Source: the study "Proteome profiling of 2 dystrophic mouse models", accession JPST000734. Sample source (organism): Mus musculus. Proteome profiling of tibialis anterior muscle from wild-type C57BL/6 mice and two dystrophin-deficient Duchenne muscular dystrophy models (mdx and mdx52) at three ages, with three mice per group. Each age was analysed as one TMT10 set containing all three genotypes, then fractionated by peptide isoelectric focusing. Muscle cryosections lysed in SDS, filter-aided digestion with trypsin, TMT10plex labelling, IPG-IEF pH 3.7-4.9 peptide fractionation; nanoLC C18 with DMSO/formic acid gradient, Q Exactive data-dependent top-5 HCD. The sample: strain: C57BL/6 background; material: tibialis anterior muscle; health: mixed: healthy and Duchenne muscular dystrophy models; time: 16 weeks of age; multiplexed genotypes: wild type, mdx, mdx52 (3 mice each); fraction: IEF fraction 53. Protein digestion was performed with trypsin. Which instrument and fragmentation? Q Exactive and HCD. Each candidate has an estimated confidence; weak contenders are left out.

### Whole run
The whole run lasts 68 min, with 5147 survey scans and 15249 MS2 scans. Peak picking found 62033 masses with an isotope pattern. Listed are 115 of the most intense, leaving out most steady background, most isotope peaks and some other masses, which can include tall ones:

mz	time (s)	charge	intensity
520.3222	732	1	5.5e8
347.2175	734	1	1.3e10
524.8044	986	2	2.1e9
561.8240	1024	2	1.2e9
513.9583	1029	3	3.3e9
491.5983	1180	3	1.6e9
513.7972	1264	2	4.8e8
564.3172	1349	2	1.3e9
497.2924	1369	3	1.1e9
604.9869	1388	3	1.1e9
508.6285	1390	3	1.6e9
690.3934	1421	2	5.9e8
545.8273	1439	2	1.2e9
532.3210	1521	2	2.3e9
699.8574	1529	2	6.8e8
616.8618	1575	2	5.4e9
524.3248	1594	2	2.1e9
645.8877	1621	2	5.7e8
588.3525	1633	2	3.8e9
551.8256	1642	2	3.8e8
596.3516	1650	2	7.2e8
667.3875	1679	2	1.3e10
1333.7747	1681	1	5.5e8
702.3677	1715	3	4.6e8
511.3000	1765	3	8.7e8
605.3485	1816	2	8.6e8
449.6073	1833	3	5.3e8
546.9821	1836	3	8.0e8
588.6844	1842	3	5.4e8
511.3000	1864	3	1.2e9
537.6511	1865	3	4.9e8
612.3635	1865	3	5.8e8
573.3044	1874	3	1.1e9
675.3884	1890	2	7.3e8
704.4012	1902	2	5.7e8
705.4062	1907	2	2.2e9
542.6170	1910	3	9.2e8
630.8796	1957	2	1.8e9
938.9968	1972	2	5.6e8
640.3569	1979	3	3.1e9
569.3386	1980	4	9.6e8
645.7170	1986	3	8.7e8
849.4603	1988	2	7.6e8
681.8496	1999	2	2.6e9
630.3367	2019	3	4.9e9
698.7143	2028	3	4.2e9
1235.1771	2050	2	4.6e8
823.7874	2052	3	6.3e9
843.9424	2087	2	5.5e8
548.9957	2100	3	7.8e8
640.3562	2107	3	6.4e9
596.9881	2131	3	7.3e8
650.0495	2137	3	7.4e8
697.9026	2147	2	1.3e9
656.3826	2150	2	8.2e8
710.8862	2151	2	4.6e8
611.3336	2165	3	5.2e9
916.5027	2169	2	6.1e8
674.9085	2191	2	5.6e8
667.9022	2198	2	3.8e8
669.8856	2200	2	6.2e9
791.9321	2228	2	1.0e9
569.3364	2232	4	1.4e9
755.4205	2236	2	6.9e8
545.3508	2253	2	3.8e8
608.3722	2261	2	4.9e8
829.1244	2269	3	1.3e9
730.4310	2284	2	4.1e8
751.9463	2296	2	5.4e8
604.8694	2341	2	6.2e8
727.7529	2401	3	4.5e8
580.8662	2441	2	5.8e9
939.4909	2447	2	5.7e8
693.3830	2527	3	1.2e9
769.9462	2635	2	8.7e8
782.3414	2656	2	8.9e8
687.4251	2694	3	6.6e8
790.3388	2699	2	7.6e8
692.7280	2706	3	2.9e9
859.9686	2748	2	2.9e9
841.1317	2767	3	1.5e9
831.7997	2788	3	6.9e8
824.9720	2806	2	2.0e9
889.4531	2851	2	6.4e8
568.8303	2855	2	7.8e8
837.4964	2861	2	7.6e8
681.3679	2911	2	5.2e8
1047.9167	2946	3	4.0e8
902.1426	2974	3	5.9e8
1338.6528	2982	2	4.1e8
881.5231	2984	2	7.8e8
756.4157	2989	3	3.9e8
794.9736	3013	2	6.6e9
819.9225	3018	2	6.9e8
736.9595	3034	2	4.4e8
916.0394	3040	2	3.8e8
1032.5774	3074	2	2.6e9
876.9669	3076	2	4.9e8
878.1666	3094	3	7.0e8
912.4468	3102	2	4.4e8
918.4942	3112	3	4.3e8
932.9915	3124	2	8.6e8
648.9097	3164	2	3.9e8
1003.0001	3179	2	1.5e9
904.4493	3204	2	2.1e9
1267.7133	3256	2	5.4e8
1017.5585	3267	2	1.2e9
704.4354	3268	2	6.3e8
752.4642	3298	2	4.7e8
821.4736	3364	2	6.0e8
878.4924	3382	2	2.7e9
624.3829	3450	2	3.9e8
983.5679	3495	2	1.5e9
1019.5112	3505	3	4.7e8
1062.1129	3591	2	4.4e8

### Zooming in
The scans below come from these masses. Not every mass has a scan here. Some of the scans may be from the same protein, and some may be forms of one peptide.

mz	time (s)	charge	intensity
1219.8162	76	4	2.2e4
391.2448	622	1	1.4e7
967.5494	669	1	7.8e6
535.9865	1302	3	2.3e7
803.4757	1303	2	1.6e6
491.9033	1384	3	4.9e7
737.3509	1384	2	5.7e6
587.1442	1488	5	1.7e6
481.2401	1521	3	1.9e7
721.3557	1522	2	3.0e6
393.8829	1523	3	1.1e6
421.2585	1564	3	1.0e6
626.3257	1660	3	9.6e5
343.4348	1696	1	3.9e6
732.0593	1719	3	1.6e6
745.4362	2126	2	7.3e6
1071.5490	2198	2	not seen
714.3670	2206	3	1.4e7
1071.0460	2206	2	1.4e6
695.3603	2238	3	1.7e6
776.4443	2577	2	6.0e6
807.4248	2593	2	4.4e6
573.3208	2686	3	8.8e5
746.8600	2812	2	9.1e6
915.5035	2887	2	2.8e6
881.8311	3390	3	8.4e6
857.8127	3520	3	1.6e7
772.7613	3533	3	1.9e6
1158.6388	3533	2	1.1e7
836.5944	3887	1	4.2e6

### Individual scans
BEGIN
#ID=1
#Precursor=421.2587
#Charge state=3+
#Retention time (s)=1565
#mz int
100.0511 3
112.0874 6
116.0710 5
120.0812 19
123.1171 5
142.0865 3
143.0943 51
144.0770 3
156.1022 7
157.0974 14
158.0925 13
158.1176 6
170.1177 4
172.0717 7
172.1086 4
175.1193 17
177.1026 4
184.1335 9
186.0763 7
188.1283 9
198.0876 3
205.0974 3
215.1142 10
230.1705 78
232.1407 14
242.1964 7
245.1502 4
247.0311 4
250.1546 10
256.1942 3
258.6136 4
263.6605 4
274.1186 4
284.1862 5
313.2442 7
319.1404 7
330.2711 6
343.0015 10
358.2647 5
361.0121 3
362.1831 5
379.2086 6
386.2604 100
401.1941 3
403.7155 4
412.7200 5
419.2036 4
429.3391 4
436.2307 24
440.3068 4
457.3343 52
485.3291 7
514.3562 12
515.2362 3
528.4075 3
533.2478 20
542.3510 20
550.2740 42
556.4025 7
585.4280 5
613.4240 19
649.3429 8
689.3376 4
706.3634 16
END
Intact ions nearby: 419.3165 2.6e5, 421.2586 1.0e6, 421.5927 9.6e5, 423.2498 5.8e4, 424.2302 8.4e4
Match: VK[TMT6plex]VGVNGFGR
Estimated probability: 0.99
Protein: Glyceraldehyde-3-phosphate dehydrogenase (Gapdh, P16858)
Matched peaks: y1 = 175.1193; y2 = 232.1407; y3 = 379.2086; y4 = 436.2307; y5 = 550.2740; y6 = 649.3429; y7 = 706.3634; b2 = 457.3343; b3 = 556.4025; b4 = 613.4240; y1-NH3 = 158.0925; y2-NH3 = 215.1142; y3-NH3 = 362.1831; y4-NH3 = 419.2036; y5-NH3 = 533.2478; y7-NH3 = 689.3376; b2-NH3 = 440.3068; a2 = 429.3391; a3 = 528.4075; a4 = 585.4280; internal NGF = 319.1404; internal K[TMT6plex]VG = 514.3562; imm(R-NH3) = 112.0874; imm(F) = 120.0812; intact tag = 230.1705

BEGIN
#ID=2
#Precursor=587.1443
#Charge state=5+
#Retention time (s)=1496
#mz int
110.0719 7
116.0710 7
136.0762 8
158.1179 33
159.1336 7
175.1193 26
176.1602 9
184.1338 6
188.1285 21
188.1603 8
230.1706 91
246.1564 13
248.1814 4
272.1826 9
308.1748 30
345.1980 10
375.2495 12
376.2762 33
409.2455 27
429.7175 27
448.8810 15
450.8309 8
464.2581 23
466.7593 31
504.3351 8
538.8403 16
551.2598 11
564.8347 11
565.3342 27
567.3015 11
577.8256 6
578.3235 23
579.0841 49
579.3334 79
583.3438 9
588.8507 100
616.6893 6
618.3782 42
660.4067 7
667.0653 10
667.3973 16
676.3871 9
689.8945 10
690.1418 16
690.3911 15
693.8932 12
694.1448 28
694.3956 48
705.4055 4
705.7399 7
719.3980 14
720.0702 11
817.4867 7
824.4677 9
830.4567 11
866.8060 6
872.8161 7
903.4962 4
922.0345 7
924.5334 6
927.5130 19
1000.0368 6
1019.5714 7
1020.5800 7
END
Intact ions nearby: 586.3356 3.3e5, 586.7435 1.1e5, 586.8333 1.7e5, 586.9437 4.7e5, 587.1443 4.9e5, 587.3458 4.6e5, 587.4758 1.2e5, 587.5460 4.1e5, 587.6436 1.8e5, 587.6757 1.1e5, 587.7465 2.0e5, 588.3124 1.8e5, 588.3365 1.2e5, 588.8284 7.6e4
Match: [TMT6plex]-DK[TMT6plex]DDEK[TMT6plex]VEK[TMT6plex]PPDNQK[TMT6plex] isolated at M+1
Estimated probability: 0.99
Protein: THO complex subunit 2 (Thoc2, B1AZI6)
Matched peaks: y1 = 376.2762; y2 = 504.3351; y3 = 618.3782; y5 = 830.4567; y6 = 927.5130; y6 2+ = 464.2581; y11 3+ = 667.0653; y12 3+ = 705.4055; b1 = 345.1980; b3 = 817.4867; b3 2+ = 409.2455; b4 2+ = 466.7593; precursor-H2O 5+ = 583.3438; intact tag = 230.1706; y11 3+ isotope = 667.3973; y12 3+ isotope = 705.7399

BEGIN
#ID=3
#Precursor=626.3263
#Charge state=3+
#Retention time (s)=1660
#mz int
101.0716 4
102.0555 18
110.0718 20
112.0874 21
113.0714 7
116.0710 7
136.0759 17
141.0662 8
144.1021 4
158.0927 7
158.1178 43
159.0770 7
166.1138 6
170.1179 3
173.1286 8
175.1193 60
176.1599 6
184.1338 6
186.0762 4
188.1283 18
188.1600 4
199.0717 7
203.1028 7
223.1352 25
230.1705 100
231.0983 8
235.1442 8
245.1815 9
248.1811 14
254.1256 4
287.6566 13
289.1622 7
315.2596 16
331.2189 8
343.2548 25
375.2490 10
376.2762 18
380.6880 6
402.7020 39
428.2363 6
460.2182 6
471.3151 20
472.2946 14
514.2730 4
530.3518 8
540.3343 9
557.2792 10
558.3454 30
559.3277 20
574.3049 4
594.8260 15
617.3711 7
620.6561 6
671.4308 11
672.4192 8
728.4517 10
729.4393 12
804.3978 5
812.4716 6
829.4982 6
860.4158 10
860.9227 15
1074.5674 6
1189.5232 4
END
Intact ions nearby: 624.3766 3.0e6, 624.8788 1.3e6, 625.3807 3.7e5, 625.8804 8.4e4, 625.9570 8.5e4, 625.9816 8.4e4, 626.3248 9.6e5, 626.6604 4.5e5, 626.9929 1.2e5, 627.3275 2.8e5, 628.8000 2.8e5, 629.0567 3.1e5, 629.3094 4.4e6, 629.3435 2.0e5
Match: [TMT6plex]-LQSIGTEN[Deamidated]TEENRR
Estimated probability: 0.99
Protein: Fructose-bisphosphate aldolase A (Aldoa, P05064)
Matched peaks: y1 = 175.1193; y2 = 331.2189; y2 2+ = 166.1138; y3 2+ = 223.1352; y4 = 574.3049; y4 2+ = 287.6566; y6 = 804.3978; y6 2+ = 402.7020; y7 2+ = 460.2182; b1 = 343.2548; b2 = 471.3151; b3 = 558.3454; b4 = 671.4308; b5 = 728.4517; b6 = 829.4982; y1-NH3 = 158.0927; y3-NH3 = 428.2363; y4-NH3 = 557.2792; b3-H2O = 540.3343; b6-NH3 = 812.4716; a1 = 315.2596; a3 = 530.3518; internal GT-H2O = 141.0662; internal GT = 159.0770; internal TE-CO = 203.1028; internal TE = 231.0983; imm(Q) = 101.0716; imm(E) = 102.0555; imm(R-NH3) = 112.0874; intact tag = 230.1705

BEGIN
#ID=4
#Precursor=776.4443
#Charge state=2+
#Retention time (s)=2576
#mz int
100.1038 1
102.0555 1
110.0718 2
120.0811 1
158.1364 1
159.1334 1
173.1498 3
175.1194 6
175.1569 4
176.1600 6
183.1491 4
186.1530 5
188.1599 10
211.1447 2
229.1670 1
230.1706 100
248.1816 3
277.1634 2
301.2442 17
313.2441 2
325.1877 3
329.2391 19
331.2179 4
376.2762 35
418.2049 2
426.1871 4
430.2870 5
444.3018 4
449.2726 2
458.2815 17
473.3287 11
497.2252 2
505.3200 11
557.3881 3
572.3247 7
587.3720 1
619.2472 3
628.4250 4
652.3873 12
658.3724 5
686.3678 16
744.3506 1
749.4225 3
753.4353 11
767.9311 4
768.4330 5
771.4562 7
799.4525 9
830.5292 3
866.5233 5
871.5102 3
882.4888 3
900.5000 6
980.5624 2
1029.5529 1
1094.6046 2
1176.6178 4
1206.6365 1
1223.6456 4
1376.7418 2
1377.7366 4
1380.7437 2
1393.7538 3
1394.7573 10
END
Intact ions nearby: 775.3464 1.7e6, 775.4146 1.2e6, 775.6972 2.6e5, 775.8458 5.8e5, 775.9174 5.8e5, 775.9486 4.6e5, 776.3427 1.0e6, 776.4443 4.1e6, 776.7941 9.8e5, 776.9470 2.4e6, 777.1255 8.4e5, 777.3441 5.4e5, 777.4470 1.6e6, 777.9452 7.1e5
Match: [TMT6plex]-VENNLTFEK[TMT6plex]
Estimated probability: 0.99
Protein: Serine (Or cysteine) peptidase inhibitor, clade B, member 9f (Serpinb9f, Q80UK5)
Matched peaks: y1 = 376.2762; y2 = 505.3200; y3 = 652.3873; y4 = 753.4353; y5 = 866.5233; y6 = 980.5624; y7 = 1094.6046; y8 = 1223.6456; b1 = 329.2391; b2 = 458.2815; b3 = 572.3247; b4 = 686.3678; b5 = 799.4525; b6 = 900.5000; b8 = 1176.6178; b6-H2O = 882.4888; b7-H2O = 1029.5529; a1 = 301.2442; a2 = 430.2870; a4 = 658.3724; a5 = 771.4562; precursor-NH3 2+ = 767.9311; imm(E) = 102.0555; imm(F) = 120.0811; intact tag = 230.1706; precursor-NH3 2+ isotope = 768.4330

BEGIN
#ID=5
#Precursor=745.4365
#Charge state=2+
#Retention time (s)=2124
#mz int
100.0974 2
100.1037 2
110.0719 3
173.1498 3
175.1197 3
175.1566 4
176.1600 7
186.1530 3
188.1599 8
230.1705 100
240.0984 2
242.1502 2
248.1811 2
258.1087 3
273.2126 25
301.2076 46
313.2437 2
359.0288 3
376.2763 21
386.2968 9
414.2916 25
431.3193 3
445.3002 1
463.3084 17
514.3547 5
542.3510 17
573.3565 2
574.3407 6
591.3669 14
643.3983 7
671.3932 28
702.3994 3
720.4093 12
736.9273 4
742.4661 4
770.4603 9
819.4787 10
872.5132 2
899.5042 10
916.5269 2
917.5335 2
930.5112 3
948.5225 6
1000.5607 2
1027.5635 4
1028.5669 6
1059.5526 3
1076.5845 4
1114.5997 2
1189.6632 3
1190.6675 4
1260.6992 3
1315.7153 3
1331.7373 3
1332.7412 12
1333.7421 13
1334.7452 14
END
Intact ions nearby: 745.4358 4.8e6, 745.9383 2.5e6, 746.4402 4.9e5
Match: [TMT6plex]-ALQEVEQSK[TMT6plex]
Estimated probability: 0.99
Protein: E3 ubiquitin-protein ligase TRIM47 (Trim47, Q8C0E3)
Matched peaks: y1 = 376.2763; y2 = 463.3084; y3 = 591.3669; y4 = 720.4093; y5 = 819.4787; y6 = 948.5225; y7 = 1076.5845; y8 = 1189.6632; b1 = 301.2076; b2 = 414.2916; b3 = 542.3510; b4 = 671.3932; b5 = 770.4603; b6 = 899.5042; b7 = 1027.5635; b8 = 1114.5997; y2-H2O = 445.3002; y3-H2O = 573.3565; y3-NH3 = 574.3407; y4-H2O = 702.3994; y6-H2O = 930.5112; y7-NH3 = 1059.5526; a1 = 273.2126; a2 = 386.2968; a3 = 514.3547; a4 = 643.3983; a5 = 742.4661; precursor-NH3 2+ = 736.9273; internal QE-H2O = 240.0984; internal LQ = 242.1502; internal QE = 258.1087; intact tag = 230.1705

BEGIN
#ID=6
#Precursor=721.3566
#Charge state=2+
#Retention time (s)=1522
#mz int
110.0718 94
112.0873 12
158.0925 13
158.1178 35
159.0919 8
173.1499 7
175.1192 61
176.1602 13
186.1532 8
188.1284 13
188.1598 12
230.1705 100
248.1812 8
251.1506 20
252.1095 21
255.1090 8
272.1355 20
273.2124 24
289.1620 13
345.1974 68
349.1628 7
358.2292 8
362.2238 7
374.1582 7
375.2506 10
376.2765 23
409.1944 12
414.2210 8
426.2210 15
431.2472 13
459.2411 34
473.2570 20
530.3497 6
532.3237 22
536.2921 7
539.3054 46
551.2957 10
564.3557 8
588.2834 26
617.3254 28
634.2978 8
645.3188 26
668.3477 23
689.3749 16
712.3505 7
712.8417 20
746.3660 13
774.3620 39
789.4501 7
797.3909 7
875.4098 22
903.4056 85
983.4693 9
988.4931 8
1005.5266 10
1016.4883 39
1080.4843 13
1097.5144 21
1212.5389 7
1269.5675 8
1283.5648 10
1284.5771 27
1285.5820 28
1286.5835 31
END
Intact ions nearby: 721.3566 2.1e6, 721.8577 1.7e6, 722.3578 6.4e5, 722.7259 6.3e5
Match: [TMT6plex]-DNWEELHNR
Estimated probability: 0.99
Protein: Puromycin-sensitive aminopeptidase (Npepps, Q11011)
Matched peaks: y1 = 175.1192; y2 = 289.1620; y3 = 426.2210; y4 = 539.3054; y5 = 668.3477; y6 = 797.3909; y7 = 983.4693; y8 = 1097.5144; b1 = 345.1974; b2 = 459.2411; b3 = 645.3188; b4 = 774.3620; b5 = 903.4056; b6 = 1016.4883; b8 2+ = 634.2978; y1-NH3 = 158.0925; y2-NH3 = 272.1355; y3-NH3 = 409.1944; y8-NH3 = 1080.4843; a2 = 431.2472; a3 = 617.3254; a4 = 746.3660; a5 = 875.4098; a6 = 988.4931; precursor-H2O 2+ = 712.3505; precursor-NH3 2+ = 712.8417; internal LH = 251.1506; internal HN = 252.1095; imm(H) = 110.0718; imm(R-NH3) = 112.0873; imm(W) = 159.0919; intact tag = 230.1705

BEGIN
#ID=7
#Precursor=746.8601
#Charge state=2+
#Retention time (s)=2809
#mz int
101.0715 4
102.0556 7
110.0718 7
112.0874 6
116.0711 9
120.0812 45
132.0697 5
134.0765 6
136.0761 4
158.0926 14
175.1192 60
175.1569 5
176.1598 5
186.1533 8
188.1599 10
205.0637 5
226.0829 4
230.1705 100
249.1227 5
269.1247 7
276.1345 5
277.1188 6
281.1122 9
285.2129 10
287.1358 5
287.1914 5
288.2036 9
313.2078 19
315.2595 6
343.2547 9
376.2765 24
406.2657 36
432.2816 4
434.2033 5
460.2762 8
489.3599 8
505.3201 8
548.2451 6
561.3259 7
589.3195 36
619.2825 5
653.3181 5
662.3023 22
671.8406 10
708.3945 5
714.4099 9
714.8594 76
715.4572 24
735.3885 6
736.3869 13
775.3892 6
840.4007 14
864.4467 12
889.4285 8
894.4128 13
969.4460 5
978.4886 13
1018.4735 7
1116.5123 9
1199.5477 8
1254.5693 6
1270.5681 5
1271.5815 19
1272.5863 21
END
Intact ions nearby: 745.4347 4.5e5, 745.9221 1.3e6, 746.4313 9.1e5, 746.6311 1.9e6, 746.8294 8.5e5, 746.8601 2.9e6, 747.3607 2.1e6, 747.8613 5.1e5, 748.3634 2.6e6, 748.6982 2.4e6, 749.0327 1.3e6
Match: [TMT6plex]-M[Oxidation]FEFQNFER
Estimated probability: 0.99
Protein: Mitofusin-2 (Mfn2, Q80U63)
Matched peaks: y1 = 175.1192; y6 = 840.4007; y7 = 969.4460; y8 = 1116.5123; b3 = 653.3181; y1-NH3 = 158.0926; y2-NH3 = 287.1358; y3-NH3 = 434.2033; y4-NH3 = 548.2451; b2-CH4SO = 460.2762; b3-CH4SO = 589.3195; b4-CH4SO = 736.3869; b5-CH4SO = 864.4467; b6-CH4SO = 978.4886; precursor-CH4SO 2+ = 714.8594; imm(Q) = 101.0715; imm(E) = 102.0556; imm(R-NH3) = 112.0874; imm(F) = 120.0812; intact tag = 230.1705

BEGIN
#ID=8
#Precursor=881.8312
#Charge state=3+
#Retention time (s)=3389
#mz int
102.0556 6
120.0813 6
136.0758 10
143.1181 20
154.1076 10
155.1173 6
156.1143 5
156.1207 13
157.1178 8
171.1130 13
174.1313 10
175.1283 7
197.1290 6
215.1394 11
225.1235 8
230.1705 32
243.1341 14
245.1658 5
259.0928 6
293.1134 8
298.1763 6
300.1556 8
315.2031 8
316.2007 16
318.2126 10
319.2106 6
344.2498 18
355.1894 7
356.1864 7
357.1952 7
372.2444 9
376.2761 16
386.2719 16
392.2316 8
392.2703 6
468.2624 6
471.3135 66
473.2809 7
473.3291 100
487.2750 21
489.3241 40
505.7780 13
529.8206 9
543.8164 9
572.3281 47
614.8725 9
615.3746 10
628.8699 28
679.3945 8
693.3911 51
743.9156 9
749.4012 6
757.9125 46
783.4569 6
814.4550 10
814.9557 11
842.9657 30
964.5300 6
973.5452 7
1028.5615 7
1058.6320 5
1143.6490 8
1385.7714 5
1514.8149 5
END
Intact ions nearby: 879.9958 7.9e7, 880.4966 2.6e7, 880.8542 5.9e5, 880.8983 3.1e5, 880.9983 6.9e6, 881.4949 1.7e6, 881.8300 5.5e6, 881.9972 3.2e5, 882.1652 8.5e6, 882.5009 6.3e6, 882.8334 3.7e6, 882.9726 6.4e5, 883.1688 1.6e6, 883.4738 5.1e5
Match: [TMT6plex]-RPFTQNLGLEELGIELDP[Oxidation]K[TMT6plex]
Estimated probability: 0.75
Protein: Dihydrolipoyl dehydrogenase, mitochondrial (Dld, O08749), if the peptide is right
Matched peaks: y1 = 376.2761; y2 = 489.3241; y2 2+ = 245.1658; b1 = 386.2719; b6 = 973.5452; b6 2+ = 487.2750; b7 2+ = 543.8164; b8 = 1143.6490; b8 2+ = 572.3281; b9 2+ = 628.8699; b10 = 1385.7714; b10 2+ = 693.3911; b11 = 1514.8149; b11 2+ = 757.9125; b12 2+ = 814.4550; b13 2+ = 842.9657; y2-H2O = 471.3135; b11-NH3 2+ = 749.4012; internal GLE = 300.1556; imm(E) = 102.0556; imm(F) = 120.0813; intact tag = 230.1705; b12 2+ isotope = 814.9557

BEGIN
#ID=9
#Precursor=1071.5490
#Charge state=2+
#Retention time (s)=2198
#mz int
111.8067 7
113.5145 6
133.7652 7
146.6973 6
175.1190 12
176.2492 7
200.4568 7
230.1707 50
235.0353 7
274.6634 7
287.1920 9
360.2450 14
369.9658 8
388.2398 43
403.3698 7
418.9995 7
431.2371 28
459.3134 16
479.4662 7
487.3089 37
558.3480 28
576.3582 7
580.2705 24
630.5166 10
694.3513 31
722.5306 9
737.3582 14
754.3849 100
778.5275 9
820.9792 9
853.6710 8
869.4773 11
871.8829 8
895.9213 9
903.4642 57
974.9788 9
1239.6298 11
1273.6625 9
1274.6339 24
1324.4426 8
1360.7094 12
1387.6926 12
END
Match: [TMT6plex]-GTVATEDFSHLPPEQQR isolated at M+1
Estimated probability: 0.99
Protein: Cdc42-interacting protein 4 (Trip10, Q8CJ53)
Matched peaks: y1 = 175.1190; y3 = 431.2371; y6 = 754.3849; b1 = 287.1920; b2 = 388.2398; b3 = 487.3089; b4 = 558.3480; b7 = 903.4642; b10 = 1274.6339; b11 2+ = 694.3513; y6-NH3 = 737.3582; b16-H2O 2+ = 974.9788; a2 = 360.2450; a3 = 459.3134; internal PPEQQ = 580.2705; intact tag = 230.1707

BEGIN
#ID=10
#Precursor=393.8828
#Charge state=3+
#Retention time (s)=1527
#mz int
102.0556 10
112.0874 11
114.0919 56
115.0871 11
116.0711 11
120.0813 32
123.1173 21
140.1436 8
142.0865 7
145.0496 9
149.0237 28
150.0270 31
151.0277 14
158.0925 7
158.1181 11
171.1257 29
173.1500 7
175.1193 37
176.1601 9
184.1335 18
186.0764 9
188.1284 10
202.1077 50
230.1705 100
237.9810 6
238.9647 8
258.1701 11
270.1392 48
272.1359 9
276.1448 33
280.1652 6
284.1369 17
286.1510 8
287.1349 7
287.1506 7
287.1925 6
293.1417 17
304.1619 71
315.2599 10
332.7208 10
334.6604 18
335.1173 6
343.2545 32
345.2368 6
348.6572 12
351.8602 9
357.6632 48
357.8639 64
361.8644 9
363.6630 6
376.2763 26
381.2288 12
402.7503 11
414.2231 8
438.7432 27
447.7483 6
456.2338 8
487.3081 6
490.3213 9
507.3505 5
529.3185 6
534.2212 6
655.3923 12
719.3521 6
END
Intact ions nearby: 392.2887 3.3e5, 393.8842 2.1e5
Match: [TMT6plex]-LFRDDER
Estimated probability: 0.99
Protein: Splicing factor, suppressor of white-apricot homolog (Sfswap, Q3USH5)
Matched peaks: y1 = 175.1193; y2 = 304.1619; y4 = 534.2212; b1 = 343.2545; b2 = 490.3213; b4 2+ = 381.2288; b5 2+ = 438.7432; y1-NH3 = 158.0925; y2-H2O = 286.1510; y2-NH3 = 287.1349; a1 = 315.2599; imm(E) = 102.0556; imm(R-NH3) = 112.0874; imm(F) = 120.0813; intact tag = 230.1705

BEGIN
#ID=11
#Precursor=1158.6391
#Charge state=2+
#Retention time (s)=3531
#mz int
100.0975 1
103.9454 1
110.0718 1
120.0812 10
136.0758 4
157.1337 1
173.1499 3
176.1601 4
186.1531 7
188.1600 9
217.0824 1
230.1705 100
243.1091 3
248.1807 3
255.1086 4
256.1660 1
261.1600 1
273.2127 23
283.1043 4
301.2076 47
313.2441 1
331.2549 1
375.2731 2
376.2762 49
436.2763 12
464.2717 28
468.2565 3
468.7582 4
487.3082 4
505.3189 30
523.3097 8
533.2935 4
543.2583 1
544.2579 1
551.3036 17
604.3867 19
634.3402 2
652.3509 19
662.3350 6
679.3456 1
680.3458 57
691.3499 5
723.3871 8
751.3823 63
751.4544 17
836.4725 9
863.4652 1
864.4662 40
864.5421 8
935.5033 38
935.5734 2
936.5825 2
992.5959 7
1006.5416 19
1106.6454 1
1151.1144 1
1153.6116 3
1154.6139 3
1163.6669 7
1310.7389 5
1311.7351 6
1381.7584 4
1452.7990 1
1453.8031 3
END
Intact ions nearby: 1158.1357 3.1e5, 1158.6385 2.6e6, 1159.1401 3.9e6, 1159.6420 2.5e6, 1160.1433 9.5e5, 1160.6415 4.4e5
Match: [TMT6plex]-AYSEALAAFGNGALFVEK[TMT6plex]
Estimated probability: 0.99
Protein: Pyruvate carboxylase, mitochondrial (Pc, Q05920)
Matched peaks: y1 = 376.2762; y2 = 505.3189; y3 = 604.3867; y4 = 751.4544; y5 = 864.5421; y6 = 935.5734; y7 = 992.5959; y8 = 1106.6454; y9 = 1163.6669; y10 = 1310.7389; y11 = 1381.7584; y12 = 1452.7990; b1 = 301.2076; b2 = 464.2717; b3 = 551.3036; b4 = 680.3458; b5 = 751.3823; b6 = 864.4662; b7 = 935.5033; b8 = 1006.5416; b9 = 1153.6116; y2-H2O = 487.3082; b3-H2O = 533.2935; b4-H2O = 662.3350; a1 = 273.2127; a2 = 436.2763; a3 = 523.3097; a4 = 652.3509; a5 = 723.3871; a6 = 836.4725; internal SE = 217.0824; internal NGA = 243.1091; internal ALA = 256.1660; internal LF = 261.1600; imm(F) = 120.0812; imm(Y) = 136.0758; intact tag = 230.1705; y6 isotope = 936.5825; b9 isotope = 1154.6139; y10 isotope = 1311.7351

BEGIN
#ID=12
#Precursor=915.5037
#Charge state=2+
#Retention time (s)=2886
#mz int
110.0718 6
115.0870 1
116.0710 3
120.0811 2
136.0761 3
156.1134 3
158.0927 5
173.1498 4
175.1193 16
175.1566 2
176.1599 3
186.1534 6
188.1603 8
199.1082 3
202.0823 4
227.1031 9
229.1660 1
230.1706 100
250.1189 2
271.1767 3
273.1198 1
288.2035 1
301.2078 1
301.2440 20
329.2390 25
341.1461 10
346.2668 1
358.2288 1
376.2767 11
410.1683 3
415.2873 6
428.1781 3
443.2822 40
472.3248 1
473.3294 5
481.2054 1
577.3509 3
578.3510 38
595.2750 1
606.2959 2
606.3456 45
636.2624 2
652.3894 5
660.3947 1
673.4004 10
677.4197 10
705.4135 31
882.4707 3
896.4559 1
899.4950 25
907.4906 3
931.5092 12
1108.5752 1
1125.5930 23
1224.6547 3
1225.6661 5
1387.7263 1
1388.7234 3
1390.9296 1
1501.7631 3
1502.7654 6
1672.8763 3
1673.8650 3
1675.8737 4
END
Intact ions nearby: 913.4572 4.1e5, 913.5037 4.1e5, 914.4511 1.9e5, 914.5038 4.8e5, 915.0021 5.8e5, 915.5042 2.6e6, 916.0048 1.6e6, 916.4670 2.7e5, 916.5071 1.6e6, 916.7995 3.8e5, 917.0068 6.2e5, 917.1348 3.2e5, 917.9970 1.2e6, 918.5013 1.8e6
Match: [TMT6plex]-VNYVPEPENSALLR
Estimated probability: 0.99
Protein: 26S proteasome non-ATPase regulatory subunit 2 (Psmd2, Q8VDM4)
Matched peaks: y1 = 175.1193; y2 = 288.2035; y4 = 472.3248; y6 = 673.4004; y8 = 899.4950; y10 = 1125.5930; y11 = 1224.6547; y12 = 1387.7263; y13 = 1501.7631; b1 = 329.2390; b2 = 443.2822; b3 = 606.3456; b4 = 705.4135; b6 = 931.5092; y1-NH3 = 158.0927; y2-NH3 = 271.1767; y8-NH3 = 882.4707; a1 = 301.2440; a2 = 415.2873; a3 = 578.3510; a4 = 677.4197; internal PE-CO = 199.1082; internal NS = 202.0823; internal PE = 227.1031; internal NSA = 273.1198; internal PEN = 341.1461; internal PENS = 428.1781; imm(Y) = 136.0761; intact tag = 230.1706; y13 isotope = 1502.7654

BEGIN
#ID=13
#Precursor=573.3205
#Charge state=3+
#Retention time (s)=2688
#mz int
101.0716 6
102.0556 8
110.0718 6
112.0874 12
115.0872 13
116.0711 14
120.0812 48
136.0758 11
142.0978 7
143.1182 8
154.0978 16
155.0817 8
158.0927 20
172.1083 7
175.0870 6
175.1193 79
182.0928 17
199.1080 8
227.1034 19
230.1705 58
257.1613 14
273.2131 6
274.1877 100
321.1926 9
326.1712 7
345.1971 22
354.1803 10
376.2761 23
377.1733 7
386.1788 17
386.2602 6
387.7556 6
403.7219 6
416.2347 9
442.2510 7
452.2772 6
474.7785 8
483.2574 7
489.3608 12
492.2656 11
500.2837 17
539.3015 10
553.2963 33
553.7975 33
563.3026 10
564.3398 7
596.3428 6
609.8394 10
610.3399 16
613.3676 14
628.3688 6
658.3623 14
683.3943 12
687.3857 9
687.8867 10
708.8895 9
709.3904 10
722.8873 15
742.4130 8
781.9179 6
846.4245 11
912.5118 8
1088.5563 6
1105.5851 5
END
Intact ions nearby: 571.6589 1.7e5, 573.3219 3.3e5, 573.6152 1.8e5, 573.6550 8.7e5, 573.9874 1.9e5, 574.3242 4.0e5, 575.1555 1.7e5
Match: [TMT6plex]-DFASRGIEIPEVR
Estimated probability: 0.99
Protein: Dihydrolipoyl dehydrogenase, mitochondrial (Dld, O08749)
Matched peaks: y1 = 175.1193; y2 = 274.1877; y4 = 500.2837; y5 = 613.3676; y6 = 742.4130; y8 = 912.5118; y12 2+ = 687.3857; b1 = 345.1971; b2 = 492.2656; b3 = 563.3026; b5 2+ = 403.7219; b8 = 1105.5851; b8 2+ = 553.2963; b9 2+ = 609.8394; b10 2+ = 658.3623; b11 2+ = 722.8873; y1-NH3 = 158.0927; y2-NH3 = 257.1613; y4-NH3 = 483.2574; y5-NH3 = 596.3428; b6-NH3 = 846.4245; b8-NH3 = 1088.5563; internal PE-CO = 199.1080; internal PE = 227.1034; internal PEV = 326.1712; imm(E) = 102.0556; imm(R-NH3) = 112.0874; imm(F) = 120.0812; intact tag = 230.1705; b8 2+ isotope = 553.7975; y12 2+ isotope = 687.8867

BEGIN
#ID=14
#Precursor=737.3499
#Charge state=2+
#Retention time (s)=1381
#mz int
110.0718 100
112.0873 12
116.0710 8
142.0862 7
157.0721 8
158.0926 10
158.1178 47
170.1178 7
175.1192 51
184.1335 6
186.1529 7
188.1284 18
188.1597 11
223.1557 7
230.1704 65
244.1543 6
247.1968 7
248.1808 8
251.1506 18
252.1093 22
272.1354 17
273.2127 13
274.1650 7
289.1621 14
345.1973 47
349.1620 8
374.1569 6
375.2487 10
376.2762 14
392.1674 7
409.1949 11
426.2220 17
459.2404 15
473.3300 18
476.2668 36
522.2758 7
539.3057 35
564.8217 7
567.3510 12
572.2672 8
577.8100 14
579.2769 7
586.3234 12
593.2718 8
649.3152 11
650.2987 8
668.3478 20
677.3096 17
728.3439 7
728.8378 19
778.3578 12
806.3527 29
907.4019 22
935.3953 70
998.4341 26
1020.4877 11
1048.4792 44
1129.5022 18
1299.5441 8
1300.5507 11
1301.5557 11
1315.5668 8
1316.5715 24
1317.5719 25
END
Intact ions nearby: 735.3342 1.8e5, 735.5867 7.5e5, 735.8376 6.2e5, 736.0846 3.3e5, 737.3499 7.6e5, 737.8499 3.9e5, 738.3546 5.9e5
Against scan 6, this peptide measures about 31.99 Da heavier. Recurring here: scan 6's b1, b2, y1, y2, y3, y4 and y5. Moved by the same mass, divided by the ion's charge: scan 6's b3 to 677.3096, b4 to 806.3527, b5 to 935.3953, b6 to 1048.4792, b8 2+ to 650.2987.
Match: [TMT6plex]-DNW[Dioxidation]EELHNR
Estimated probability: 0.90
Protein: Puromycin-sensitive aminopeptidase (Npepps, Q11011)
Matched peaks: y1 = 175.1192; y2 = 289.1621; y3 = 426.2220; y4 = 539.3057; y5 = 668.3478; y8 = 1129.5022; b1 = 345.1973; b2 = 459.2404; b3 = 677.3096; b4 = 806.3527; b5 = 935.3953; b6 = 1048.4792; b7 2+ = 593.2718; b8 2+ = 650.2987; y1-NH3 = 158.0926; y2-NH3 = 272.1354; y3-NH3 = 409.1949; y4-NH3 = 522.2758; y7-NH3 = 998.4341; a3 = 649.3152; a4 = 778.3578; a5 = 907.4019; a6 = 1020.4877; precursor-H2O 2+ = 728.3439; precursor-NH3 2+ = 728.8378; internal LH-CO = 223.1557; internal LH = 251.1506; internal HN = 252.1093; imm(H) = 110.0718; imm(R-NH3) = 112.0873; intact tag = 230.1704

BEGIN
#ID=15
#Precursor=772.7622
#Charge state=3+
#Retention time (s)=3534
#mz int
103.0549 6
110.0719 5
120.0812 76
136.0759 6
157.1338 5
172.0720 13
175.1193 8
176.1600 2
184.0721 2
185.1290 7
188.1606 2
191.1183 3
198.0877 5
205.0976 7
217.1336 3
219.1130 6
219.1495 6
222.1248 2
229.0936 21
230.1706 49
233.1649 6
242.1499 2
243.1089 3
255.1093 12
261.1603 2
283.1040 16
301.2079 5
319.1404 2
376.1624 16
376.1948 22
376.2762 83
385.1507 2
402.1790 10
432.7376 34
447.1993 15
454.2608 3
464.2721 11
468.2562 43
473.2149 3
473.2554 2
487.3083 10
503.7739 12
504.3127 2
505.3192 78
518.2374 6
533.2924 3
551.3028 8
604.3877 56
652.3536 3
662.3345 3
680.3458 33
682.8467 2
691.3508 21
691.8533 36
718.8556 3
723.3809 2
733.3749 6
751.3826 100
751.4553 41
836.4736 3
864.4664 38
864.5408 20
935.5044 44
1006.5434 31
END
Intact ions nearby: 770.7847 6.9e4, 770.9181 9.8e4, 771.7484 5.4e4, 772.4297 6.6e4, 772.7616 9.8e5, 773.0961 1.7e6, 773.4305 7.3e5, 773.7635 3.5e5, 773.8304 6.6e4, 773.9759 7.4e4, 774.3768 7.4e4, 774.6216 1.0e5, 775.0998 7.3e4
Same neutral mass as scan 11, at another charge and at about the same time. Shared peaks include scan 11's b6, b7, b8, y1, y2, y3, y4 and y5.
Match: [TMT6plex]-AYSEALAAFGNGALFVEK[TMT6plex]
Estimated probability: 0.99
Protein: Pyruvate carboxylase, mitochondrial (Pc, Q05920)
Matched peaks: y1 = 376.2762; y2 = 505.3192; y3 = 604.3877; y4 = 751.4553; y5 = 864.5408; b1 = 301.2079; b2 = 464.2721; b3 = 551.3028; b4 = 680.3458; b5 = 751.3826; b6 = 864.4664; b7 = 935.5044; b8 = 1006.5434; y2-H2O = 487.3083; b3-H2O = 533.2924; b4-H2O = 662.3345; b5-H2O = 733.3749; a4 = 652.3536; a6 = 836.4736; internal AL-CO = 157.1338; internal GN = 172.0720; internal AL = 185.1290; internal AF-CO = 191.1183; internal FG = 205.0976; internal AF = 219.1130; internal GNG = 229.0936; internal LF-CO = 233.1649; internal GAL = 242.1499; internal NGA = 243.1089; internal LF = 261.1603; internal FGN = 319.1404; internal FGNG = 376.1624; imm(F) = 120.0812; imm(Y) = 136.0759; intact tag = 230.1706

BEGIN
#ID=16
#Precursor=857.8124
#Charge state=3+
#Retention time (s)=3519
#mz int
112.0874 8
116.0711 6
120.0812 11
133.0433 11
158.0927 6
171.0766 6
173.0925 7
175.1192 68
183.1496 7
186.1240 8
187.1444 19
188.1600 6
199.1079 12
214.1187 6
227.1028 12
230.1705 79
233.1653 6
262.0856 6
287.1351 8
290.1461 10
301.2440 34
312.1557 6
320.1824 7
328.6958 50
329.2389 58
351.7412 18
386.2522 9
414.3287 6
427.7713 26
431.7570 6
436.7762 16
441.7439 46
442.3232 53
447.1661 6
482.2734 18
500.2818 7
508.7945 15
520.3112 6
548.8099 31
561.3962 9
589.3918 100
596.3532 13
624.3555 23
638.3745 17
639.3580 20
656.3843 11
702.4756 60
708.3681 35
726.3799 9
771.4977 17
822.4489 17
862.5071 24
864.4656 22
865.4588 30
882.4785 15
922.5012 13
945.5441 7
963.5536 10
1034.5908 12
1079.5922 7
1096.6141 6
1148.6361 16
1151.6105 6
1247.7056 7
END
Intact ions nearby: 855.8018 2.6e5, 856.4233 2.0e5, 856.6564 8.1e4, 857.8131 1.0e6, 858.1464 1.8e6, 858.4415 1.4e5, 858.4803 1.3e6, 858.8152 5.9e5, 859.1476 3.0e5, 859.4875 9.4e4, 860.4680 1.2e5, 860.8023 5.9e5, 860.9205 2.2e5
Match: [TMT6plex]-VLFIC[Carbamidomethyl]TANVIDTIPEPLRDR
Estimated probability: 0.99
Protein: Lon protease homolog, mitochondrial (Lonp1, Q8CGK3)
Matched peaks: y1 = 175.1192; y2 = 290.1461; y5 = 656.3843; y5 2+ = 328.6958; y7 = 882.4785; y7 2+ = 441.7439; y9 = 1096.6141; y9 2+ = 548.8099; b1 = 329.2389; b2 = 442.3232; b3 = 589.3918; b4 = 702.4756; b5 = 862.5071; b6 = 963.5536; b7 = 1034.5908; b8 = 1148.6361; b9 = 1247.7056; y1-NH3 = 158.0927; y5-H2O = 638.3745; y5-NH3 = 639.3580; y5-NH3 2+ = 320.1824; y7-H2O = 864.4656; y7-NH3 = 865.4588; y9-NH3 = 1079.5922; b6-H2O = 945.5441; a1 = 301.2440; a2 = 414.3287; a3 = 561.3962; internal TA = 173.0925; internal NV-CO = 186.1240; internal PE-CO = 199.1079; internal NV = 214.1187; internal PE = 227.1028; internal C[Carbamidomethyl]T = 262.0856; internal TAN = 287.1351; internal C[Carbamidomethyl]TAN = 447.1661; internal PLRD = 482.2734; internal PEPLRD = 708.3681; imm(R-NH3) = 112.0874; imm(F) = 120.0812; imm(C(cam)) = 133.0433; intact tag = 230.1705

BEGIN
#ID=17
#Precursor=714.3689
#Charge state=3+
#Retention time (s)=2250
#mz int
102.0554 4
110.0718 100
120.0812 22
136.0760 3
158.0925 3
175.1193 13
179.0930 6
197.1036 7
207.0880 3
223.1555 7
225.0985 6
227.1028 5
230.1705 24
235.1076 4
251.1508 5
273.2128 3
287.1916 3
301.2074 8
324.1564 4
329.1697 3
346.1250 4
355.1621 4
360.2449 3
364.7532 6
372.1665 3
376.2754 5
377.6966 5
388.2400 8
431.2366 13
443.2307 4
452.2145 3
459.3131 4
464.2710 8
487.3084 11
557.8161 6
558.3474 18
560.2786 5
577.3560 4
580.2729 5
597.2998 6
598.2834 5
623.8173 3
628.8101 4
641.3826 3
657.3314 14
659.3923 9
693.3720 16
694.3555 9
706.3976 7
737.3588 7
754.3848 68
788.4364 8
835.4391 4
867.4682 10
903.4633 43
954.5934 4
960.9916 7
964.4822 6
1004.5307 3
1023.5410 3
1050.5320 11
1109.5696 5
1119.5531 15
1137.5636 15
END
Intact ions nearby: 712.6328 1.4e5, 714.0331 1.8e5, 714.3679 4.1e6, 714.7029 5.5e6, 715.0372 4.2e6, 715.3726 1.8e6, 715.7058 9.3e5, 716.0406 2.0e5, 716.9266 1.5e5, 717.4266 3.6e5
Match: [TMT6plex]-GTVATEDFSHLPPEQQR
Estimated probability: 0.99
Protein: Cdc42-interacting protein 4 (Trip10, Q8CJ53)
Matched peaks: y1 = 175.1193; y3 = 431.2366; y4 = 560.2786; y5 = 657.3314; y5 2+ = 329.1697; y6 = 754.3848; y6 2+ = 377.6966; y7 = 867.4682; y8 = 1004.5307; b1 = 287.1916; b2 = 388.2400; b3 = 487.3084; b4 = 558.3474; b5 = 659.3923; b6 = 788.4364; b7 = 903.4633; b8 = 1050.5320; b9 = 1137.5636; b11 2+ = 694.3555; y1-NH3 = 158.0925; y6-NH3 = 737.3588; b5-H2O = 641.3826; b9-H2O = 1119.5531; b10-H2O 2+ = 628.8101; a2 = 360.2449; a3 = 459.3131; a9 = 1109.5696; internal SH-CO = 197.1036; internal SH-H2O = 207.0880; internal HL-CO = 223.1555; internal SH = 225.0985; internal PE = 227.1028; internal FS = 235.1076; internal HL = 251.1508; internal PPE = 324.1564; internal TED = 346.1250; internal PEQ = 355.1621; internal FSH = 372.1665; internal PPEQ = 452.2145; internal PPEQQ = 580.2729; imm(E) = 102.0554; imm(H) = 110.0718; imm(F) = 120.0812; intact tag = 230.1705

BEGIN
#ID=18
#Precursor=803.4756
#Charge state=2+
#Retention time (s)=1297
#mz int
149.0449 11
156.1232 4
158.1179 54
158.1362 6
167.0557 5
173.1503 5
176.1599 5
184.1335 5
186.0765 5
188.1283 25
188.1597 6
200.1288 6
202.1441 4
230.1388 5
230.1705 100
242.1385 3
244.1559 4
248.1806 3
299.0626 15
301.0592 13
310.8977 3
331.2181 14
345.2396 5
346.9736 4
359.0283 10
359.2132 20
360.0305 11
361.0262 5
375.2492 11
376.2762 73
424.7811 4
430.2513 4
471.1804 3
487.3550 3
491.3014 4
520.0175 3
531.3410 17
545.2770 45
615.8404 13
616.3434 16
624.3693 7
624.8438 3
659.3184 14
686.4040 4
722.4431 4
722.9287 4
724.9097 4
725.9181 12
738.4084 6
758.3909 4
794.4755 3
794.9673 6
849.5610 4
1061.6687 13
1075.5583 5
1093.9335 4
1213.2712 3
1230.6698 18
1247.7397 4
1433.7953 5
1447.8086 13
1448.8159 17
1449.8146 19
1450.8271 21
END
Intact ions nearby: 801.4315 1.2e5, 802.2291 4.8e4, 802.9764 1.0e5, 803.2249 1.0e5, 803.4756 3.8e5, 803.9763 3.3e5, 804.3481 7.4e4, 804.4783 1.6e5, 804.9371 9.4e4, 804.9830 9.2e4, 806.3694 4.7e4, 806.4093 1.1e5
Match: [TMT6plex]-EADNVK[TMT6plex]DK[TMT6plex]
Estimated probability: 0.98
Protein: Protein canopy homolog 2 (Cnpy2, Q9QXT0)
Matched peaks: y1 = 376.2762; y2 = 491.3014; y5 = 1061.6687; y5 2+ = 531.3410; y7 = 1247.7397; y7 2+ = 624.3693; b1 = 359.2132; b2 = 430.2513; b3 = 545.2770; b4 = 659.3184; b5 = 758.3909; b7 = 1230.6698; b7 2+ = 615.8404; a1 = 331.2181; precursor-H2O 2+ = 794.4755; precursor-NH3 2+ = 794.9673; internal DNVK[TMT6plex] = 686.4040; intact tag = 230.1705; b7 2+ isotope = 616.3434

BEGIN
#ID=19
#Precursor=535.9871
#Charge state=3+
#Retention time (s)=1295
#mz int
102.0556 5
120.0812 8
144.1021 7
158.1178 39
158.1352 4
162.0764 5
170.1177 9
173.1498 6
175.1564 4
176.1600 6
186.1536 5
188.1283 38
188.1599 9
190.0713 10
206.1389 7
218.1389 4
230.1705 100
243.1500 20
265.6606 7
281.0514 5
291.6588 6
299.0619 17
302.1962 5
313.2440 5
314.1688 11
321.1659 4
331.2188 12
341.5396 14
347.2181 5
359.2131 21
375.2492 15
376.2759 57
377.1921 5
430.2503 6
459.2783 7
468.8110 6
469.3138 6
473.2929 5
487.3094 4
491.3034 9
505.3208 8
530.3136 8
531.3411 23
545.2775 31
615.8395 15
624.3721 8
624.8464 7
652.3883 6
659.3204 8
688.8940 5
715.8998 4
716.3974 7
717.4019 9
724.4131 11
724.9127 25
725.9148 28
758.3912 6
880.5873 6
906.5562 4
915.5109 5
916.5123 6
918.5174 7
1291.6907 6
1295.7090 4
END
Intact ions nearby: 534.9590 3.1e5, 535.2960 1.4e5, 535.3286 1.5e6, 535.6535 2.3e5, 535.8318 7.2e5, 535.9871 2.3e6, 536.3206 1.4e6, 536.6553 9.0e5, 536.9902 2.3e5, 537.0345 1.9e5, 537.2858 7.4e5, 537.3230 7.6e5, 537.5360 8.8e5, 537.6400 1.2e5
The same neutral mass as scan 18, in a different charge state and at about the same time. Recurring here: that scan's b3, b4, b5, b7 2+, y1, y2, y5 2+ and y7 2+.
Match: [TMT6plex]-EADNVK[TMT6plex]DK[TMT6plex]
Estimated probability: 0.99
Protein: Protein canopy homolog 2 (Cnpy2, Q9QXT0)
Matched peaks: y1 = 376.2759; y2 = 491.3034; y5 2+ = 531.3411; y7 2+ = 624.3721; b1 = 359.2131; b2 = 430.2503; b3 = 545.2775; b4 = 659.3204; b5 = 758.3912; b7 2+ = 615.8395; y2-H2O = 473.2929; a1 = 331.2188; precursor-NH3 3+ = 530.3136; imm(E) = 102.0556; intact tag = 230.1705

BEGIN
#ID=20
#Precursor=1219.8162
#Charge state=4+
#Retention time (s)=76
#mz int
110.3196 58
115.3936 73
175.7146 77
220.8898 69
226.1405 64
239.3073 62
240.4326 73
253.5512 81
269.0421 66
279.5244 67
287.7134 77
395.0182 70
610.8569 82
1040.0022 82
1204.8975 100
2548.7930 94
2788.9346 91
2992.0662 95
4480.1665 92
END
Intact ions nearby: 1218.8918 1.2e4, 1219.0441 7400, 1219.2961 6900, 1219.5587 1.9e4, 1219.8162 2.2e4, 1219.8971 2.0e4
Match: no peptide assigned

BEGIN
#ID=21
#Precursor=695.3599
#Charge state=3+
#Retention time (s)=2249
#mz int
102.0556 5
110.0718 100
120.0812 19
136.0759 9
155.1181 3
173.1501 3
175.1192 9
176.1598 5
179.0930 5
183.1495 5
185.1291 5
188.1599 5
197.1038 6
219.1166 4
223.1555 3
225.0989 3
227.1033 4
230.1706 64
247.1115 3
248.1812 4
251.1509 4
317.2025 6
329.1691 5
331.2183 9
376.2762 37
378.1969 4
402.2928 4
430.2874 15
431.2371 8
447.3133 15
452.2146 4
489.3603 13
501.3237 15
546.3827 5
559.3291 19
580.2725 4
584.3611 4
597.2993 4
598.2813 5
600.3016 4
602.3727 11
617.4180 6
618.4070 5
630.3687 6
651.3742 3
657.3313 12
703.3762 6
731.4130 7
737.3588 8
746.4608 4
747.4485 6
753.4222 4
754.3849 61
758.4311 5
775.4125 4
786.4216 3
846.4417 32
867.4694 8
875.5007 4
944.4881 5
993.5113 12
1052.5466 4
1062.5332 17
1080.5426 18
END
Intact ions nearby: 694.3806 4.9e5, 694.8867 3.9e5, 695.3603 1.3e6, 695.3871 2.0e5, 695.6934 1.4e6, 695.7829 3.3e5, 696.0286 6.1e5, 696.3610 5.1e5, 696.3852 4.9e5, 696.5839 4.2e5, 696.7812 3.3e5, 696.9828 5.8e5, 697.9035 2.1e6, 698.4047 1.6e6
Compared with scan 17, this peptide measures about 57.03 Da lighter. Recurring here: that scan's y1, y3, y5, y5 2+, y6 and y7. Shifted by that mass: that scan's b2 to 331.2183 (b1 here), b3 to 430.2874 (b2 here), b4 to 501.3237 (b3 here), b5 to 602.3727 (b4 here), b6 to 731.4130 (b5 here).
Match: [TMT6plex]-TVATEDFSHLPPEQQR
Estimated probability: 0.99
Protein: Cdc42-interacting protein 4 (Trip10, Q8CJ53)
Matched peaks: y1 = 175.1192; y3 = 431.2371; y5 = 657.3313; y5 2+ = 329.1691; y6 = 754.3849; y7 = 867.4694; b1 = 331.2183; b2 = 430.2874; b3 = 501.3237; b4 = 602.3727; b5 = 731.4130; b6 = 846.4417; b7 = 993.5113; b8 = 1080.5426; y6-NH3 = 737.3588; b4-H2O = 584.3611; b8-H2O = 1062.5332; b9-H2O 2+ = 600.3016; a2 = 402.2928; a8 = 1052.5466; internal SH-CO = 197.1038; internal HL-CO = 223.1555; internal SH = 225.0989; internal PE = 227.1033; internal HL = 251.1509; internal PPEQ = 452.2146; internal PPEQQ = 580.2725; imm(E) = 102.0556; imm(H) = 110.0718; imm(F) = 120.0812; intact tag = 230.1706

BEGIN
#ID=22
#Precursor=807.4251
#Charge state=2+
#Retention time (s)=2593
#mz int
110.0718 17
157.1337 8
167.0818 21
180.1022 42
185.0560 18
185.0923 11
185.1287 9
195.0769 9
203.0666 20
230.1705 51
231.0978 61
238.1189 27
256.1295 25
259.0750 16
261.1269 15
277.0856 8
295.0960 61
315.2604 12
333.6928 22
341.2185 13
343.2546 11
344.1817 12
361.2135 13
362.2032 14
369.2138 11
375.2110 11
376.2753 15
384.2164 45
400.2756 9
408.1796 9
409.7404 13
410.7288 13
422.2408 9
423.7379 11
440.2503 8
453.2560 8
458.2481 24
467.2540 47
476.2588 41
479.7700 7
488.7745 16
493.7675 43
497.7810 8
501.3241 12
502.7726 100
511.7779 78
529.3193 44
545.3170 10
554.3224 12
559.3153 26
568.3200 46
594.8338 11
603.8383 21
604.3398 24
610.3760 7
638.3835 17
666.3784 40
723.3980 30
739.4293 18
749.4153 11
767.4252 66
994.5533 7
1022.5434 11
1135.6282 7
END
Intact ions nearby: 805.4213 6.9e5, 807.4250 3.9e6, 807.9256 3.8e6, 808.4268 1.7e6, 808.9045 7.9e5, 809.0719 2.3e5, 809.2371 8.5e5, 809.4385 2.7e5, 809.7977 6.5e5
Match: [TMT6plex]-IGEHTPSALAIM[Oxidation]E
Estimated probability: 0.99
Protein: Fructose-bisphosphate aldolase A (Aldoa, P05064)
Matched peaks: y2 = 295.0960; y3 = 408.1796; b1 = 343.2546; b2 = 400.2756; b3 = 529.3193; b4 = 666.3784; b5 = 767.4252; b7 2+ = 476.2588; b8 = 1022.5434; b8 2+ = 511.7779; b9 = 1135.6282; b9 2+ = 568.3200; b10 2+ = 603.8383; y2-CH4SO = 231.0978; y2-H2O = 277.0856; y3-CH4SO = 344.1817; b5-H2O = 749.4153; b6-H2O 2+ = 423.7379; b7-H2O 2+ = 467.2540; b8-H2O 2+ = 502.7726; b9-H2O 2+ = 559.3153; b10-H2O 2+ = 594.8338; a1 = 315.2604; a3 = 501.3241; a4 = 638.3835; a5 = 739.4293; a8 = 994.5533; internal AL-CO = 157.1337; internal PS-H2O = 167.0818; internal PS = 185.0923; internal AL = 185.1287; internal PSA-H2O = 238.1189; internal PSA = 256.1295; internal IM[Oxidation] = 261.1269; internal PSAL = 369.2138; internal PSALA = 440.2503; imm(H) = 110.0718; intact tag = 230.1705; b10 2+ isotope = 604.3398

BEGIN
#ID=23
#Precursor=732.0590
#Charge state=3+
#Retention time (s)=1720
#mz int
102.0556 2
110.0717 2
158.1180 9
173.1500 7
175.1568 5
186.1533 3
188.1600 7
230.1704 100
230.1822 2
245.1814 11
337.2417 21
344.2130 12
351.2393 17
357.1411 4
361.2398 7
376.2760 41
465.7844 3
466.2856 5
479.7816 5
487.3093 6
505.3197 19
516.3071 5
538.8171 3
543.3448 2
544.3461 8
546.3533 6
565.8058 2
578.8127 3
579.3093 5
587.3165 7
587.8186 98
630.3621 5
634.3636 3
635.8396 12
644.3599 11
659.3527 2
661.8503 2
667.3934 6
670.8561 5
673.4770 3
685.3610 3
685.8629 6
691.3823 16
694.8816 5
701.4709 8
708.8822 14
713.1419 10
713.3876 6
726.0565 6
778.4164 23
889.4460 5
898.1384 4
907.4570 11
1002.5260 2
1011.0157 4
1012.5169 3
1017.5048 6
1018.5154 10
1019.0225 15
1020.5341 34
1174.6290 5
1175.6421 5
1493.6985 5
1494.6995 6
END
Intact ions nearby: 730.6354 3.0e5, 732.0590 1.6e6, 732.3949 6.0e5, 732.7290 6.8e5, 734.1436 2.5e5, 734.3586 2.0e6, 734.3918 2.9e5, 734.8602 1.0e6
Match: [TMT6plex]-NK[TMT6plex]PC[Carbamidomethyl]TDLESGEEK[TMT6plex]
Estimated probability: 0.99
Protein: N-acetylneuraminate (7)9-O-acetyltransferase (Casd1, Q7TN73)
Matched peaks: y1 = 376.2760; y2 = 505.3197; y3 = 634.3636; y4 = 691.3823; y5 = 778.4164; y6 = 907.4570; y7 = 1020.5341; y11 = 1493.6985; b1 = 344.2130; b2 = 701.4709; b2 2+ = 351.2393; b4 2+ = 479.7816; b6 = 1174.6290; b6 2+ = 587.8186; b7 2+ = 644.3599; b8 2+ = 708.8822; y2-H2O = 487.3093; y6-H2O = 889.4460; y7-H2O = 1002.5260; b6-H2O 2+ = 578.8127; b6-NH3 2+ = 579.3093; a2 = 673.4770; precursor-H2O 3+ = 726.0565; imm(E) = 102.0556; intact tag = 230.1704; b6 isotope = 1175.6421; y11 isotope = 1494.6995

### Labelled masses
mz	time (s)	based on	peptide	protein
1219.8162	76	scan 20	no label	-
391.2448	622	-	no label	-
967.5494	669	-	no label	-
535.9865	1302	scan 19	[TMT6plex]-EADNVK[TMT6plex]DK[TMT6plex]	Cnpy2
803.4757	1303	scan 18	[TMT6plex]-EADNVK[TMT6plex]DK[TMT6plex]	Cnpy2
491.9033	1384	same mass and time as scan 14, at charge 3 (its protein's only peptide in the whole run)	[TMT6plex]-DNW[Dioxidation]EELHNR	Npepps (rests on one peptide)
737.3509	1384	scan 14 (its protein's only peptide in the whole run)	[TMT6plex]-DNW[Dioxidation]EELHNR	Npepps (rests on one peptide)
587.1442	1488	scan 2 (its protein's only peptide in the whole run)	[TMT6plex]-DK[TMT6plex]DDEK[TMT6plex]VEK[TMT6plex]PPDNQK[TMT6plex] isolated at M+1	Thoc2 (rests on one peptide)
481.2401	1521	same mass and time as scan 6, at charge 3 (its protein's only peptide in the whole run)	[TMT6plex]-DNWEELHNR	Npepps (rests on one peptide)
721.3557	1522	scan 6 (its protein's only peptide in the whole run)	[TMT6plex]-DNWEELHNR	Npepps (rests on one peptide)
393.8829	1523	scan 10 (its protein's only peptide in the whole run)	[TMT6plex]-LFRDDER	Sfswap (rests on one peptide)
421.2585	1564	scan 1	VK[TMT6plex]VGVNGFGR	Gapdh
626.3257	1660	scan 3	[TMT6plex]-LQSIGTEN[Deamidated]TEENRR	Aldoa
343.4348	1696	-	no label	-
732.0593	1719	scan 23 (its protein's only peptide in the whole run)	[TMT6plex]-NK[TMT6plex]PC[Carbamidomethyl]TDLESGEEK[TMT6plex]	Casd1 (rests on one peptide)
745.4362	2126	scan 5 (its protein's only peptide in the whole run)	[TMT6plex]-ALQEVEQSK[TMT6plex]	Trim47 (rests on one peptide)
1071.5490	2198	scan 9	[TMT6plex]-GTVATEDFSHLPPEQQR isolated at M+1	Trip10
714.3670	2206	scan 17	[TMT6plex]-GTVATEDFSHLPPEQQR	Trip10
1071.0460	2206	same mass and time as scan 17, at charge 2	[TMT6plex]-GTVATEDFSHLPPEQQR	Trip10
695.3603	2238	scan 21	[TMT6plex]-TVATEDFSHLPPEQQR	Trip10
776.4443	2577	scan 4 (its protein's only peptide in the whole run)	[TMT6plex]-VENNLTFEK[TMT6plex]	Serpinb9f (rests on one peptide)
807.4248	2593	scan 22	[TMT6plex]-IGEHTPSALAIM[Oxidation]E	Aldoa
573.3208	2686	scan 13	[TMT6plex]-DFASRGIEIPEVR	Dld
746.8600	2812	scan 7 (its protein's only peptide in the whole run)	[TMT6plex]-M[Oxidation]FEFQNFER	Mfn2 (rests on one peptide)
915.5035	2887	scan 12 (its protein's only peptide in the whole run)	[TMT6plex]-VNYVPEPENSALLR	Psmd2 (rests on one peptide)
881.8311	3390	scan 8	[TMT6plex]-RPFTQNLGLEELGIELDP[Oxidation]K[TMT6plex] (uncertain)	Dld, if the peptide is right
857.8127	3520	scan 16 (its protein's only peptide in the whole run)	[TMT6plex]-VLFIC[Carbamidomethyl]TANVIDTIPEPLRDR	Lonp1 (rests on one peptide)
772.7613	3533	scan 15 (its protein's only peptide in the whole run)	[TMT6plex]-AYSEALAAFGNGALFVEK[TMT6plex]	Pc (rests on one peptide)
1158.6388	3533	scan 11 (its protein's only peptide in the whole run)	[TMT6plex]-AYSEALAAFGNGALFVEK[TMT6plex]	Pc (rests on one peptide)
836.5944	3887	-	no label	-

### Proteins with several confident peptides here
- Scans 3 and 22: 2 peptides of Fructose-bisphosphate aldolase A (Aldoa, P05064). These scans cover residues 44-57 and 154-166 of its 364 residues.
- Scans 9, 17 and 21: 2 peptides of Cdc42-interacting protein 4 (Trip10, Q8CJ53). These scans cover residues 384-400 of its 603 residues.